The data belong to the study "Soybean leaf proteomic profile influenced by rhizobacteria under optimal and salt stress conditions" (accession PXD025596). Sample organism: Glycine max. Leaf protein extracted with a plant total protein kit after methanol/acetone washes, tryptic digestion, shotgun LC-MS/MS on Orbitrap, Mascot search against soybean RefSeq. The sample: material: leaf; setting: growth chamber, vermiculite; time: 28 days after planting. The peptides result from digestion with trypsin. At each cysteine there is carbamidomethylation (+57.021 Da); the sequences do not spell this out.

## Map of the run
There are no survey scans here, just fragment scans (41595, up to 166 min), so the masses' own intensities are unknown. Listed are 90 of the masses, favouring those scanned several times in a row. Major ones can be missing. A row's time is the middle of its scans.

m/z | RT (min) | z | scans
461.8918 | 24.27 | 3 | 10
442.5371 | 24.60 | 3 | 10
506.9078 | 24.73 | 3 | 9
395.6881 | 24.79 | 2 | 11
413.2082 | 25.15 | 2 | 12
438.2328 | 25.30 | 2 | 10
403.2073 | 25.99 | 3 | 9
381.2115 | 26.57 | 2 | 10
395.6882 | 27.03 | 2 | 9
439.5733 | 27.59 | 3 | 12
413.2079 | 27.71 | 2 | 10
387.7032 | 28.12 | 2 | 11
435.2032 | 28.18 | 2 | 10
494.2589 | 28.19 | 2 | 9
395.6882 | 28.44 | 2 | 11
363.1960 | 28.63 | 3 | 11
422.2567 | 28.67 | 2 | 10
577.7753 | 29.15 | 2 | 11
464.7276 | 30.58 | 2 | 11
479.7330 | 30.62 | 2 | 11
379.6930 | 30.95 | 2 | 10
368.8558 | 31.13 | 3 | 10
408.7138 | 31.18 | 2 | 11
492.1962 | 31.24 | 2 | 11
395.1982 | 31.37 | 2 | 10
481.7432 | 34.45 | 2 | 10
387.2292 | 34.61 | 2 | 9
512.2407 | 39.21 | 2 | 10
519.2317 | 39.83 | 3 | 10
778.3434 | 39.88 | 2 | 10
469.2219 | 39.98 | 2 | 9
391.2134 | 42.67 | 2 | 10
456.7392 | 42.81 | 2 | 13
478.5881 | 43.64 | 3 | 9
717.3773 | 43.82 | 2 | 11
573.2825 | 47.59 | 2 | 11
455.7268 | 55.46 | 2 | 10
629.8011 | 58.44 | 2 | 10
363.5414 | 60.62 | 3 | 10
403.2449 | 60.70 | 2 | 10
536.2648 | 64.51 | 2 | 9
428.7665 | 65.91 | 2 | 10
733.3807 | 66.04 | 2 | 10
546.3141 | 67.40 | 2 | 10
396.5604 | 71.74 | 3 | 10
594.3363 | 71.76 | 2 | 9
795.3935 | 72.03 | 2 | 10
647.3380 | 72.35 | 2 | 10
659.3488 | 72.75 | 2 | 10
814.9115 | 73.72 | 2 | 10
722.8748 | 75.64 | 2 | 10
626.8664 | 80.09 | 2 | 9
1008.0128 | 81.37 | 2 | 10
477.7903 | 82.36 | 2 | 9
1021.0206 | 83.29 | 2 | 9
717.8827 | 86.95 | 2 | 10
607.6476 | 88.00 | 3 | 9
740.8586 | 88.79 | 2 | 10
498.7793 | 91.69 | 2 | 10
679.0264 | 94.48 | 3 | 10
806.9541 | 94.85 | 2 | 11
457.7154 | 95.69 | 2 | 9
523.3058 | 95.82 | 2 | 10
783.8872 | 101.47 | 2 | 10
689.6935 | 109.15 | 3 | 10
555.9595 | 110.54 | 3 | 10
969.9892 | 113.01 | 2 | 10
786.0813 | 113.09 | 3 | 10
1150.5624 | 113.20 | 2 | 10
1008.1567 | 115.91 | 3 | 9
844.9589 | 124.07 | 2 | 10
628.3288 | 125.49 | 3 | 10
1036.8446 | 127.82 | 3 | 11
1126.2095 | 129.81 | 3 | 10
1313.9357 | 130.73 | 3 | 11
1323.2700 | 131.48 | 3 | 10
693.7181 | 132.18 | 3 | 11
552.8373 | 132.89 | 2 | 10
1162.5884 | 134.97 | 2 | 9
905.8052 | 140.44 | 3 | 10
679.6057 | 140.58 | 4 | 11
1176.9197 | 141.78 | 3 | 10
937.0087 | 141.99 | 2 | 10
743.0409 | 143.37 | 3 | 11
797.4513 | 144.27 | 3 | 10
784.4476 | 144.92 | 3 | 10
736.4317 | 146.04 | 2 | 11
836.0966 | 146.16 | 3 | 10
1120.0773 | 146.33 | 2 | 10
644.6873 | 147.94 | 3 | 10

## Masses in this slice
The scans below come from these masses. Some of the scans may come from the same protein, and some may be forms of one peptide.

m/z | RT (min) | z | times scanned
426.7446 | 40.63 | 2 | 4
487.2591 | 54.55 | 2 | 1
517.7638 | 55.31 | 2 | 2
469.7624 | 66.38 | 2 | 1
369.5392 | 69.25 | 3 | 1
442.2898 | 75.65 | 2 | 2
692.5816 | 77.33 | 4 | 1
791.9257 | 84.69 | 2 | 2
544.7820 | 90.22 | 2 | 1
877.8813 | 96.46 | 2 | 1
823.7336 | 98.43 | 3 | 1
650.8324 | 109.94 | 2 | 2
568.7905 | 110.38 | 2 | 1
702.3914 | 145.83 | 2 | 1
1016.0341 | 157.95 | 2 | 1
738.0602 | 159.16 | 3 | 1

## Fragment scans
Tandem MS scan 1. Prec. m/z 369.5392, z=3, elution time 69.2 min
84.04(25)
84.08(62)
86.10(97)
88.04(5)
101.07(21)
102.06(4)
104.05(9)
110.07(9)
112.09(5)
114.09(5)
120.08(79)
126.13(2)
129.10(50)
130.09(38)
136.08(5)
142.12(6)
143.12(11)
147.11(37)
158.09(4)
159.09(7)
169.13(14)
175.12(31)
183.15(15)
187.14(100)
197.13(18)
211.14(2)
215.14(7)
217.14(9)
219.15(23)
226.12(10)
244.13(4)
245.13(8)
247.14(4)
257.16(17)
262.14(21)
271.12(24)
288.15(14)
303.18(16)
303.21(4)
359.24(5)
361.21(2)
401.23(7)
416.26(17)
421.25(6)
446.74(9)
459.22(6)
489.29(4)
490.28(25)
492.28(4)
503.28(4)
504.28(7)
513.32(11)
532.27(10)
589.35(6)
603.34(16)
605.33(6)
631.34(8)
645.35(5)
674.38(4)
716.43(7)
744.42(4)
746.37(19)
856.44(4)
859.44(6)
Fragment assignments: y1 at 147.11, y2 at 262.14, y3 at 361.21, y5 at 605.33, y7++ at 446.74, y8++ at 503.28, b2 at 215.14, y1-H2O at 129.10, y1-NH3 at 130.09, y2-H2O at 244.13, b2-H2O at 197.13, a2 at 187.14, internal-LM-CO at 217.14, internal-FV-CO at 219.15, internal-LM at 245.13, internal-FV at 247.14, internal-MR at 288.15, internal-RPF at 401.23, internal-PFVD at 459.22, internal-MRPF at 532.27, immonium K-NH3 at 84.08, immonium L/I at 86.10, immonium D at 88.04, immonium M at 104.05, immonium R-NH3 at 112.09, immonium F at 120.08
First choice: TLMRPFVDK, 99%
From: Alpha-galactosidase (LOC100812330, I1N3A6)

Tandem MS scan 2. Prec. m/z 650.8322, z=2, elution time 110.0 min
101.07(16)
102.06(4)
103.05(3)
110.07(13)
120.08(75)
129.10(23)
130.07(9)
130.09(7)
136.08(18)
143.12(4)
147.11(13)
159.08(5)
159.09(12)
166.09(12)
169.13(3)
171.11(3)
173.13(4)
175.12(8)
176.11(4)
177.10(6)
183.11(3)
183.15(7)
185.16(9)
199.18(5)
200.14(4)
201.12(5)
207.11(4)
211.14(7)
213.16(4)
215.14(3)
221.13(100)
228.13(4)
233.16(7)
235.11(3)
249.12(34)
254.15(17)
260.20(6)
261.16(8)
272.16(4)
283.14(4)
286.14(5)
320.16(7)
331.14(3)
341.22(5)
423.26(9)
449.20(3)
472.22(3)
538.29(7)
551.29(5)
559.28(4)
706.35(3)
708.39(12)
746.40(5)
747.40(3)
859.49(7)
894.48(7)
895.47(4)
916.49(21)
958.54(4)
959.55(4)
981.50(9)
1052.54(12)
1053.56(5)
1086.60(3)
Fragment assignments: y1 at 147.11, y2 at 260.20, y3 at 423.26, y4 at 538.29, y6 at 708.39, y7 at 894.48, y8 at 981.50, y9 at 1052.54, b2 at 249.12, b3 at 320.16, y1-H2O at 129.10, y1-NH3 at 130.09, a2 at 221.13, internal-GI-CO at 143.12, internal-AS at 159.08, internal-GI at 171.11, internal-GID at 286.14, internal-SWG at 331.14, internal-GIDY at 449.20, internal-WGID at 472.22, immonium F at 120.08, immonium Y at 136.08, immonium W at 159.09
First choice: TFASWGIDYLK, 99%
From: Alpha-galactosidase (LOC100812330, I1N3A6)

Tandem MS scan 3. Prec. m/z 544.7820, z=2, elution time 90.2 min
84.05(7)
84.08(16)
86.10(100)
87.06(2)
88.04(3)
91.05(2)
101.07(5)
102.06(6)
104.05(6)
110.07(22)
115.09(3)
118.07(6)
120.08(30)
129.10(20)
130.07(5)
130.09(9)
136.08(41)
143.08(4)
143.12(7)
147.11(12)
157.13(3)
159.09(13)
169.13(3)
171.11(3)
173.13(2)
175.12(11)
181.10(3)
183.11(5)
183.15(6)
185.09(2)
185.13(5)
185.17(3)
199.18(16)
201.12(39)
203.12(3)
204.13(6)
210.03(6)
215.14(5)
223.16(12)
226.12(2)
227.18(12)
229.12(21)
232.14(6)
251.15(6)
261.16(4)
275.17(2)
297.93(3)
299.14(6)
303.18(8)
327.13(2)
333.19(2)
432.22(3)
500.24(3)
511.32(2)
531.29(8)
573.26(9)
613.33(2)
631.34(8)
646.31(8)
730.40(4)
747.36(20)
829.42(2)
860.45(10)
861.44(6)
Fragment assignments: y1 at 175.12, y2 at 303.18, y3 at 432.22, y4 at 531.29, y5 at 646.31, y6 at 747.36, y7 at 860.45, b2 at 229.12, a1 at 88.04, a2 at 201.12, immonium E-H2O at 84.05, immonium L/I at 86.10, immonium Q at 101.07, immonium E at 102.06
First choice: DLLTDVEQR, 99%
From: ER membrane protein complex subunit 10 (LOC100796511, I1N407)

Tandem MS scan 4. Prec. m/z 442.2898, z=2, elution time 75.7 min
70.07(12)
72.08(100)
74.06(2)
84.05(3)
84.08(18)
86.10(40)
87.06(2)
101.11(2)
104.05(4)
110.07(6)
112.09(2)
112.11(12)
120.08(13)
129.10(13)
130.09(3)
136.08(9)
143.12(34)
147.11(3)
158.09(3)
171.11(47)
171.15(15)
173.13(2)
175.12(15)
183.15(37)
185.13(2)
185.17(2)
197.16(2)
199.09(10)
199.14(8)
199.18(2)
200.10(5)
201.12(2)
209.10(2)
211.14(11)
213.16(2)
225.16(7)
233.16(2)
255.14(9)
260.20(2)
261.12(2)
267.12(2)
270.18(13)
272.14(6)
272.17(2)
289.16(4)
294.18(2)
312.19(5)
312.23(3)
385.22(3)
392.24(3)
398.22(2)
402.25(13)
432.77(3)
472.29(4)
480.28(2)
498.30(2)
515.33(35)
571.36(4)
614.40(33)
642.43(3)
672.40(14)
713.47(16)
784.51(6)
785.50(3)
Fragment assignments: y1 at 175.12, y2 at 289.16, y3 at 402.25, y4 at 515.33, y5 at 614.40, y6 at 713.47, y7 at 784.51, b2 at 171.11, b3 at 270.18, y1-NH3 at 158.09, y2-NH3 at 272.14, y3-NH3 at 385.22, y4-NH3 at 498.30, a2 at 143.12, internal-VV-CO at 171.15, internal-VL-CO at 185.17, internal-VV at 199.14, internal-VL at 213.16, internal-VVL at 312.23, immonium V at 72.08, immonium L/I at 86.10, immonium N at 87.06, immonium R-NH3 at 112.09
First choice: VAVVLLNR, 99%
From: Alpha-galactosidase (LOC100812330, I1N3A6)

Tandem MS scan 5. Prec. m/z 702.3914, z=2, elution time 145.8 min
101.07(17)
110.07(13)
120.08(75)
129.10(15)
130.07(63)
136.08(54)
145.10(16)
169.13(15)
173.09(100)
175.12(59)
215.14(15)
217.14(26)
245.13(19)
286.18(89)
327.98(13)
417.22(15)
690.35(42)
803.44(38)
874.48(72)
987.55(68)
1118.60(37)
Fragment assignments: y1 at 175.12, y5 at 690.35, y6 at 803.44, y7 at 874.48, y8 at 987.55, y9 at 1118.60, b2 at 173.09, b3 at 286.18, b4 at 417.22, a2 at 145.10, internal-LM-CO at 217.14, internal-LM at 245.13
First choice: TALMLALCELLR, 99%
From: Urease accessory protein G (EU3, C6T9B1)

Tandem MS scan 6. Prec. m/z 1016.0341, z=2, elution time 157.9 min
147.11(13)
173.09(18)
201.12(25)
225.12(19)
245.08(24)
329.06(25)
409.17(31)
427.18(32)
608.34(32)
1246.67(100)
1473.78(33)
Fragment assignments: y1 at 147.11, y5 at 608.34, y11 at 1246.67, y13 at 1473.78, b2 at 245.08, b4-H2O at 427.18, internal-IS at 201.12
First choice: EDISINLGPLEELSNLFK, 90%
From: Urease accessory protein G (EU3, C6T9B1)

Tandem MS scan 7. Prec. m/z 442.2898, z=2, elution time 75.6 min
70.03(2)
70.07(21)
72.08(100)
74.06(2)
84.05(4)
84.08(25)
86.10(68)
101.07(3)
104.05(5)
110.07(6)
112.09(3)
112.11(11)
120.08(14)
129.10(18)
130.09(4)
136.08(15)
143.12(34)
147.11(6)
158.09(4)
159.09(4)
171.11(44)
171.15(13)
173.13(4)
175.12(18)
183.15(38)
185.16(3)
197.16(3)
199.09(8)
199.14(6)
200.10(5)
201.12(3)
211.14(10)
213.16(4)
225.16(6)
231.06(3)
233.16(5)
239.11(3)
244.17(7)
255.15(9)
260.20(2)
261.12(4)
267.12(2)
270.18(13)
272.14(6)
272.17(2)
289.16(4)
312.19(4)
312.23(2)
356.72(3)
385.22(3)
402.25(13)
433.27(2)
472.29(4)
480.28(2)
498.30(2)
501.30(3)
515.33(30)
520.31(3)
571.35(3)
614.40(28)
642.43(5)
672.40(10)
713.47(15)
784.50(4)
Same precursor as scan 4 and at about the same time. Recurring here: scan 4's b3, y1, y2, y3, y4, y5, y6 and y7.
Fragment assignments: y1 at 175.12, y2 at 289.16, y3 at 402.25, y4 at 515.33, y5 at 614.40, y6 at 713.47, y7 at 784.50, b2 at 171.11, b3 at 270.18, y1-NH3 at 158.09, y2-NH3 at 272.14, y3-NH3 at 385.22, y4-NH3 at 498.30, a2 at 143.12, internal-VV-CO at 171.15, internal-VL-CO at 185.16, internal-VV at 199.14, internal-VL at 213.16, internal-VVL at 312.23, immonium V at 72.08, immonium L/I at 86.10, immonium R-NH3 at 112.09
First choice: VAVVLLNR, 99%
From: Alpha-galactosidase (LOC100812330, I1N3A6)

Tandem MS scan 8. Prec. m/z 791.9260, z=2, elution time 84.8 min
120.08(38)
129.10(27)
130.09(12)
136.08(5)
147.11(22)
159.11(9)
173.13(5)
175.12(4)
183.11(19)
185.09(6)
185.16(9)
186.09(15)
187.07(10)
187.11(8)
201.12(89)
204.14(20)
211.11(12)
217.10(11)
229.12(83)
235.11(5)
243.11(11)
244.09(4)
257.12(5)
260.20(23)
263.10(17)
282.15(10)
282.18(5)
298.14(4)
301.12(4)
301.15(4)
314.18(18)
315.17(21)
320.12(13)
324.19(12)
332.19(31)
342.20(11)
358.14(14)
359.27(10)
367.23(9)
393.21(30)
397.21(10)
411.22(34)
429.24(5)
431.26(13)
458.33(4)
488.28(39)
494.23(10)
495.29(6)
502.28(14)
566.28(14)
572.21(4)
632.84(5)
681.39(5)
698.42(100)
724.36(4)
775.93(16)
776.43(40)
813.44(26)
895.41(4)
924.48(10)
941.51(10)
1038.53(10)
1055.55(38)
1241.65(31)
Fragment assignments: y1 at 147.11, y2 at 204.14, y3 at 332.19, y4 at 431.26, y5 at 488.28, y7 at 698.42, y8 at 813.44, y9 at 941.51, y10 at 1055.55, y12 at 1241.65, b2 at 229.12, b3 at 342.20, b4 at 429.24, y1-H2O at 129.10, y1-NH3 at 130.09, y2-NH3 at 187.11, y3-H2O at 314.18, y3-NH3 at 315.17, y7-NH3 at 681.39, y9-NH3 at 924.48, y10-NH3 at 1038.53, b2-H2O at 211.11, b3-H2O at 324.19, b4-H2O at 411.22, a2 at 201.12, internal-QG at 186.09, internal-NQ at 243.11, internal-QD at 244.09, internal-SVN at 301.15, internal-NQD at 358.14, internal-PLGV at 367.23, internal-PLGVQ at 495.29
First choice: EVISVNQDPLGVQGK, 99%
From: Alpha-galactosidase (LOC100812330, I1N3A6)

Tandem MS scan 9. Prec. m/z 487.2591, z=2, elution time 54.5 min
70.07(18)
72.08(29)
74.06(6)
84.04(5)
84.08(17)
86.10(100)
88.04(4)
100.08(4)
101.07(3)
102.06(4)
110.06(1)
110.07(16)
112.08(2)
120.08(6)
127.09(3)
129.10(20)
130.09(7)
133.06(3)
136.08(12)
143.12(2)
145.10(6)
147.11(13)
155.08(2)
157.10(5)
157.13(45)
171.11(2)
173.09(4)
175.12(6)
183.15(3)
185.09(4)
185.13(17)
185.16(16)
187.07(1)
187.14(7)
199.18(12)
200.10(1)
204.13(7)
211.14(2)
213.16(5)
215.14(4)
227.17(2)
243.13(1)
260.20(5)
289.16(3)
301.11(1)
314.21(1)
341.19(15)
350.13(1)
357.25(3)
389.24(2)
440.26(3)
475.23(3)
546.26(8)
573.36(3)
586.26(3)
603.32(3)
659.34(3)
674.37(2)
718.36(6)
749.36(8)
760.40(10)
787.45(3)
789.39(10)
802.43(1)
Fragment assignments: y1 at 147.11, y2 at 204.13, y3 at 341.19, y4 at 440.26, y5 at 603.32, y7 at 789.39, b2 at 185.13, y1-H2O at 129.10, y1-NH3 at 130.09, a2 at 157.13, internal-AD at 187.07, internal-ADY at 350.13, immonium V at 72.08, immonium K-NH3 at 84.08, immonium L/I at 86.10, immonium D at 88.04, immonium H at 110.07, immonium Y at 136.08
First choice: ALADYVHGK, 99%
From: Alpha-galactosidase (LOC100812330, I1N3A6)

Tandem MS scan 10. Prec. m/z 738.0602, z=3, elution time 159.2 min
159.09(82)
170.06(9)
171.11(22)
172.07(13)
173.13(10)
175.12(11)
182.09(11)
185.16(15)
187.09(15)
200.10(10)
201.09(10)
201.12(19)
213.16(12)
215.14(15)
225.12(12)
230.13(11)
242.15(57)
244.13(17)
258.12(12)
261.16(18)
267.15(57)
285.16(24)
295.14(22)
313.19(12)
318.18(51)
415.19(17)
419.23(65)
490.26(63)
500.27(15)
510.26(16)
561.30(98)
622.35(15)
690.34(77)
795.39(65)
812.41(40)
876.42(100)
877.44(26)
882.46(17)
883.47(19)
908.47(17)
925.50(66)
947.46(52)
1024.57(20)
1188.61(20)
Fragment assignments: y2 at 261.16, y3 at 318.18, y4 at 419.23, y5 at 490.26, y6 at 561.30, y7 at 690.34, y8 at 876.42, y9 at 947.46, y11 at 1188.61, b2 at 171.11, b8 at 812.41, b9 at 925.50, b10 at 1024.57, y2-NH3 at 244.13, b5-H2O at 510.26, b8-NH3 at 795.39, b9-NH3 at 908.47, internal-GN at 172.07, internal-QA at 200.10, internal-EA at 201.09, internal-AW-CO at 230.13, internal-LQ at 242.15, internal-AW at 258.12, internal-IGN at 285.16, internal-LQA at 313.19, immonium W at 159.09
First choice: IGVEEIGNLVLQAWEAATGNK, 99%
From: Urease accessory protein G (EU3, C6T9B1)

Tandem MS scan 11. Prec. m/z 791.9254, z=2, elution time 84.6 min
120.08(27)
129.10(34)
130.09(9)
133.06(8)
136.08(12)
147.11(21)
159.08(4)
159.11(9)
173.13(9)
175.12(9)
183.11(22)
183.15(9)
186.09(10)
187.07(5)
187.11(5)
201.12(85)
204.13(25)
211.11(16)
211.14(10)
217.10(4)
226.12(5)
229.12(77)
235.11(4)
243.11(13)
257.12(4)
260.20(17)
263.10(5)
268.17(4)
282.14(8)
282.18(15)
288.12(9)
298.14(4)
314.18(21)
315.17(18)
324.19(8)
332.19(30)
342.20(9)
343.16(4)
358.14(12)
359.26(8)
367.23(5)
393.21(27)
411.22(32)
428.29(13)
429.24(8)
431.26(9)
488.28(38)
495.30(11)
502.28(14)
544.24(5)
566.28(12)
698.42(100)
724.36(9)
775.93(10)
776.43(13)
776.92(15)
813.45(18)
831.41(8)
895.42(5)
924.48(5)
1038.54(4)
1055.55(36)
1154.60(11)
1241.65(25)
The same precursor as scan 8 and at about the same time. The peaks in common include that scan's y2, y3, y4, y5, y7, y8, y10 and y12.
Fragment assignments: y1 at 147.11, y2 at 204.13, y3 at 332.19, y4 at 431.26, y5 at 488.28, y7 at 698.42, y8 at 813.45, y10 at 1055.55, y12 at 1241.65, b2 at 229.12, b3 at 342.20, b4 at 429.24, y1-H2O at 129.10, y1-NH3 at 130.09, y2-NH3 at 187.11, y3-H2O at 314.18, y3-NH3 at 315.17, y9-NH3 at 924.48, b2-H2O at 211.11, b3-H2O at 324.19, b4-H2O at 411.22, a2 at 201.12, internal-PL-CO at 183.15, internal-QG at 186.09, internal-PL at 211.14, internal-NQ at 243.11, internal-PLG at 268.17, internal-NQD at 358.14, internal-PLGV at 367.23, internal-PLGVQ at 495.30
First choice: EVISVNQDPLGVQGK, 99%
From: Alpha-galactosidase (LOC100812330, I1N3A6)

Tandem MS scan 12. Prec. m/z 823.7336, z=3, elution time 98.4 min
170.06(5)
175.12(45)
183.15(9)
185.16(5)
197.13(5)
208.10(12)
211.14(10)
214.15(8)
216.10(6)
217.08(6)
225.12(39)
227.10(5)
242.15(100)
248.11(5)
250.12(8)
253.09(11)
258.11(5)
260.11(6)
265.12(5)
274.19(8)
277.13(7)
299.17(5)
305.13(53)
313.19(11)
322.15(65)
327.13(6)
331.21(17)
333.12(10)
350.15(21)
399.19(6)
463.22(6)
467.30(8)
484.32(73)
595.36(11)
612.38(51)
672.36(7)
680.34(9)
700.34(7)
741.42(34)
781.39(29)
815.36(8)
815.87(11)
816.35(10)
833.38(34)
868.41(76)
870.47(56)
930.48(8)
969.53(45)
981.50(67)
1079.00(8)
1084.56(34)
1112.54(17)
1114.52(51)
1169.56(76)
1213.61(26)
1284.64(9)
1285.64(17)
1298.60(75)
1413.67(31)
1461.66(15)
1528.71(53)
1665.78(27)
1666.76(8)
Fragment assignments: y1 at 175.12, y2 at 274.19, y4 at 484.32, y5 at 612.38, y6 at 741.42, y7 at 870.47, y8 at 969.53, y9 at 1084.56, y10 at 1213.61, y11 at 1284.64, y12 at 1413.67, y13 at 1528.71, y14 at 1665.78, y14++ at 833.38, y19++ at 1079.00, y20++ at 1114.52, b2 at 242.15, b3 at 313.19, y4-NH3 at 467.30, y5-NH3 at 595.36, y21-H2O++ at 1169.56, b2-NH3 at 225.12, a2 at 214.15, internal-PL-CO at 183.15, internal-PL at 211.14, internal-AGS at 216.10, internal-HD at 253.09, internal-EQ at 258.11
First choice: LQAGSLSFHDEAEDVEEQPLVR, 99%
From: UBX domain-containing protein (LOC100784059, I1K0C8)

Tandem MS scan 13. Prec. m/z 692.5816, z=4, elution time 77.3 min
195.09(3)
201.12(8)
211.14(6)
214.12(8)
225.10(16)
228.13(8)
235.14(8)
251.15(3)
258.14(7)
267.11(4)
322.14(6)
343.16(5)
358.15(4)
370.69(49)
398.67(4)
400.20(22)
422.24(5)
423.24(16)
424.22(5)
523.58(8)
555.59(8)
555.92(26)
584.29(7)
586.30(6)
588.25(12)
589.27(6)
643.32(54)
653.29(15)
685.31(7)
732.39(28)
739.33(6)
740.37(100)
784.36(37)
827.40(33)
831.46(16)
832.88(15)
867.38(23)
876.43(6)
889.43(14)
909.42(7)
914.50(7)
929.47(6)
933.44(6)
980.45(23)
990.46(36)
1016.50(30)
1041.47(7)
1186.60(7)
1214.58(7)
Fragment assignments: y3 at 423.24, y4 at 586.30, y5 at 643.32, y6 at 740.37, y6++ at 370.69, y7 at 827.40, y8 at 990.46, b3 at 400.20, b6 at 739.33, b7++ at 398.67, b8 at 909.42, b9 at 980.45, b11 at 1214.58, b14++ at 784.36, b15++ at 832.88, b15+++ at 555.59, b16++ at 889.43, a2 at 235.14, internal-PI at 211.14, internal-HS at 225.10, internal-HE at 267.11, internal-PHSHE at 588.25, internal-PHSHEP at 685.31
First choice: VYHSHDGLAPHSHEPIYSPGYFTR, 99%
From: Urease accessory protein G (EU3, C6T9B1)

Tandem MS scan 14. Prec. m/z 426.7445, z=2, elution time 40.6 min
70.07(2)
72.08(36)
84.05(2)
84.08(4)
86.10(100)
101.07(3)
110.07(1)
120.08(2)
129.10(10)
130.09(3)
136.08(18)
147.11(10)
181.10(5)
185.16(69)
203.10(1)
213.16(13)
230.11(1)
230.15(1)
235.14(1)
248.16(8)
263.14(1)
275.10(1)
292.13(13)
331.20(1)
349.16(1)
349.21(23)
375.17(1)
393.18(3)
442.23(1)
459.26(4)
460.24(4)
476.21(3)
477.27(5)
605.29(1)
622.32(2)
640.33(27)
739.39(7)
Fragment assignments: y1 at 147.11, y2 at 248.16, y3 at 349.21, y4 at 477.27, y5 at 640.33, y6 at 739.39, b2 at 213.16, y1-H2O at 129.10, y1-NH3 at 130.09, y2-H2O at 230.15, y3-H2O at 331.20, y4-H2O at 459.26, y4-NH3 at 460.24, y5-H2O at 622.32, a2 at 185.16, internal-TT at 203.10, internal-QT at 230.11, internal-VY-CO at 235.14, internal-VY at 263.14, internal-YQ at 292.13, internal-YQT-H2O at 375.17, internal-YQT at 393.18, immonium V at 72.08, immonium Q-NH3 at 84.05, immonium K-NH3 at 84.08, immonium L/I at 86.10, immonium Q at 101.07, immonium Y at 136.08
First choice: LVYQTTK, 99%
From: 60S ribosomal protein L34 (LOC100306077, I1J5Q7)

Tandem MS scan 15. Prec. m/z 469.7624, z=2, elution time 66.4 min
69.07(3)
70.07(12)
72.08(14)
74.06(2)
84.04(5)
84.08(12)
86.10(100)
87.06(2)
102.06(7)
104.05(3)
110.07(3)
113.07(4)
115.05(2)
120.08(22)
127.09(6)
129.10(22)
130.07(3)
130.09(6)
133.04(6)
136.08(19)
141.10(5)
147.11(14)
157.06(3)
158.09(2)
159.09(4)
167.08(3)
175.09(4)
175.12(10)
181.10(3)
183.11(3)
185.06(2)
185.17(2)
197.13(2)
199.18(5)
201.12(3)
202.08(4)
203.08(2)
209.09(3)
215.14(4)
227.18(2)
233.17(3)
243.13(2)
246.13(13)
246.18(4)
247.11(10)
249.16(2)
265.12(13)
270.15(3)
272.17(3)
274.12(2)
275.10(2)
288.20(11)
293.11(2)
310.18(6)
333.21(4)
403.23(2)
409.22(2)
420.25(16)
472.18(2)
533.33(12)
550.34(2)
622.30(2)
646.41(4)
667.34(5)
Fragment assignments: y1 at 147.11, y2 at 246.18, y3 at 333.21, y4 at 420.25, y5 at 533.33, y6 at 646.41, b2 at 293.11, y1-H2O at 129.10, y1-NH3 at 130.09, b2-H2O at 275.10, a1 at 102.06, a2 at 265.12, internal-IS-H2O at 183.11, internal-II-CO at 199.18, internal-IS at 201.12, internal-II at 227.18, immonium V at 72.08, immonium E-H2O at 84.04, immonium K-NH3 at 84.08, immonium L/I at 86.10, immonium Y at 136.08
First choice: EYIISSVK, 99%
From: ER membrane protein complex subunit 10 (LOC100796511, I1N407)

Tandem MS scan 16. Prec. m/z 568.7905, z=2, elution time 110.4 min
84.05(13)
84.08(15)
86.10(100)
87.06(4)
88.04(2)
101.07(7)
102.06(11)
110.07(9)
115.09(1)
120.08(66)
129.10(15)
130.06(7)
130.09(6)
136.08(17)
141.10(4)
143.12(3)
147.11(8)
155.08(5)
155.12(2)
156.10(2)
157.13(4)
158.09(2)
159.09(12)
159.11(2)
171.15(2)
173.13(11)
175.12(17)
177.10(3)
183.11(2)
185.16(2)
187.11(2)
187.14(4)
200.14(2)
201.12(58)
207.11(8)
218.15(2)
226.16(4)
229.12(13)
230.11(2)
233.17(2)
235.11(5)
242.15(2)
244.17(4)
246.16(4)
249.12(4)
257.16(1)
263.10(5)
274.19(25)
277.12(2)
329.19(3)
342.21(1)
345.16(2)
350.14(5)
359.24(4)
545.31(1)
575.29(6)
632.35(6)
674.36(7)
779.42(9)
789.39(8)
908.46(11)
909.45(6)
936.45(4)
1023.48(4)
Fragment assignments: y1 at 175.12, y2 at 274.19, y4 at 575.29, y5 at 674.36, y6 at 789.39, y7 at 936.45, y8 at 1023.48, b2 at 201.12, y1-NH3 at 158.09, y2-NH3 at 257.16, b2-H2O at 183.11, a2 at 173.13, internal-SF-CO at 207.11, internal-SF at 235.11, internal-FD at 263.10, internal-SFD at 350.14, immonium L/I at 86.10, immonium D at 88.04, immonium F at 120.08, immonium W at 159.09
First choice: LSFDVWDVR, 98%
From: Cytochrome b561 and DOMON domain-containing protein (LOC100776506, I1N1W5)

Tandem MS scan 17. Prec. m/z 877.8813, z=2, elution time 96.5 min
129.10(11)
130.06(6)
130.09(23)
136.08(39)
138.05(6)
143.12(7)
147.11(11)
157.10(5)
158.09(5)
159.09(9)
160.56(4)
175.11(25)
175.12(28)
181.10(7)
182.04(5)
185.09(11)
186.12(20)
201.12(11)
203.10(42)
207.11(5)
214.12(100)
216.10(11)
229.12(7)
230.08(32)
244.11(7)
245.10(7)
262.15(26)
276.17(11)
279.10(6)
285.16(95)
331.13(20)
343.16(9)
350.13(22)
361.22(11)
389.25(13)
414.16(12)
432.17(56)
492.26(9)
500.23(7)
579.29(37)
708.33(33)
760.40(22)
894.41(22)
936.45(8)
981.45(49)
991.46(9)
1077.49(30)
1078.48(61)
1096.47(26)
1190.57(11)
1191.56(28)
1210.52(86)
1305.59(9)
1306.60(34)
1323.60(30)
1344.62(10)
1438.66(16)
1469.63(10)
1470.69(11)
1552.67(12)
Fragment assignments: y1 at 175.12, y2 at 262.15, y3 at 361.22, y4 at 492.26, y5 at 579.29, y6 at 708.33, y7 at 894.41, y8 at 981.45, y9 at 1096.47, y10 at 1210.52, y11 at 1323.60, y13 at 1552.67, b2 at 203.10, b4 at 432.17, y1-NH3 at 158.09, y11-H2O at 1305.59, b2-H2O at 185.09, b4-H2O at 414.16, a2 at 175.11, internal-DI-CO at 201.12, internal-TN at 216.10, internal-DI at 229.12, internal-ND at 230.08, internal-TND at 331.13, internal-NDI at 343.16, immonium W at 159.09
First choice: TTNDINDSWESMVSR, 90%
From: Alpha-galactosidase (LOC100812330, I1N3A6)

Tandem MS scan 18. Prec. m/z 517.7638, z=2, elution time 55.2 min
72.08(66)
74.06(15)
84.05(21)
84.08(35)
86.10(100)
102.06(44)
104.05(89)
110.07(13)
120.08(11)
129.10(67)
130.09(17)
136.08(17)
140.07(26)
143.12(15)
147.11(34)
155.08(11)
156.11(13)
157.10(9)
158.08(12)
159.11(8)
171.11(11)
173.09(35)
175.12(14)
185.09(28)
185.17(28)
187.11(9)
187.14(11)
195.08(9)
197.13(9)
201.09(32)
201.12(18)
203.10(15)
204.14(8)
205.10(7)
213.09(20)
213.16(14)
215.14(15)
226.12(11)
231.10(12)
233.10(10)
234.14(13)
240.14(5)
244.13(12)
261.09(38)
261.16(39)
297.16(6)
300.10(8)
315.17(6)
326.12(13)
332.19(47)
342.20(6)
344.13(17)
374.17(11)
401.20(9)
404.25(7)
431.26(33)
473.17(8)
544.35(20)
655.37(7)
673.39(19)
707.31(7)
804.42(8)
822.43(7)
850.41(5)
Fragment assignments: y1 at 147.11, y2 at 261.16, y3 at 332.19, y4 at 431.26, y5 at 544.35, y6 at 673.39, y7 at 804.42, b2 at 231.10, y1-H2O at 129.10, y1-NH3 at 130.09, y2-NH3 at 244.13, y3-NH3 at 315.17, y6-H2O at 655.37, b2-H2O at 213.09, b3-H2O at 344.13, b4-H2O at 473.17, a1 at 102.06, a2 at 203.10, internal-VA-CO at 143.12, internal-VA at 171.11, internal-IV-CO at 185.17, internal-TM-CO at 205.10, internal-IV at 213.16, internal-TM at 233.10, internal-ME at 261.09, internal-EIV at 342.20, internal-MEI at 374.17, immonium V at 72.08, immonium T at 74.06, immonium E-H2O at 84.05, immonium K-NH3 at 84.08, immonium L/I at 86.10, immonium M at 104.05
First choice: ETMEIVANK, 99%
From: Alpha-galactosidase (LOC100812330, I1N3A6)

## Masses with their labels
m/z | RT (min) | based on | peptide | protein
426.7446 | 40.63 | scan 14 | LVYQTTK | 60S ribosomal protein L34 (I1J5Q7)
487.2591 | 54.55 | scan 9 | ALADYVHGK | Alpha-galactosidase (I1N3A6)
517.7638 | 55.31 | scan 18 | ETMEIVANK | Alpha-galactosidase (I1N3A6)
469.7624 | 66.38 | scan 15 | EYIISSVK | ER membrane protein complex subunit 10 (I1N407)
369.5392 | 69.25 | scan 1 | TLMRPFVDK | Alpha-galactosidase (I1N3A6)
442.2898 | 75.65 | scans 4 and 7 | VAVVLLNR | Alpha-galactosidase (I1N3A6)
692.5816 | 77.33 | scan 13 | VYHSHDGLAPHSHEPIYSPGYFTR | EU3
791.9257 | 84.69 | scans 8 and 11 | EVISVNQDPLGVQGK | Alpha-galactosidase (I1N3A6)
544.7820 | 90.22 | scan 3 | DLLTDVEQR | ER membrane protein complex subunit 10 (I1N407)
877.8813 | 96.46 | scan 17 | TTNDINDSWESMVSR | Alpha-galactosidase (I1N3A6)
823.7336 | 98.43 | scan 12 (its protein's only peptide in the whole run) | LQAGSLSFHDEAEDVEEQPLVR | UBX domain-containing protein (I1K0C8) (rests on one peptide)
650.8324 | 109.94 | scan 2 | TFASWGIDYLK | Alpha-galactosidase (I1N3A6)
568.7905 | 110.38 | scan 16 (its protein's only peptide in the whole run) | LSFDVWDVR | Cytochrome b561 and DOMON domain-containing protein (I1N1W5) (rests on one peptide)
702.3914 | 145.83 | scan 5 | TALMLALCELLR | EU3
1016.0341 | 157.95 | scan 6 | EDISINLGPLEELSNLFK | EU3
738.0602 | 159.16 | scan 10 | IGVEEIGNLVLQAWEAATGNK | EU3

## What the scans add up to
- Scans 1, 2, 4, 7, 8, 9, 11, 17 and 18: 7 peptides of Alpha-galactosidase (LOC100812330, I1N3A6). These scans cover residues 123-131, 163-173, 227-241, 301-324, 344-351 and 383-391 of its 410 residues.
- Scans 3 and 15: 2 peptides of ER membrane protein complex subunit 10 (LOC100796511, I1N407). These scans cover residues 110-118 and 145-152 of its 297 residues.
- Scans 5, 6, 10 and 13: 4 peptides of Urease accessory protein G (EU3, C6T9B1). These scans cover residues 46-69, 97-108, 155-172 and 263-283 of its 285 residues.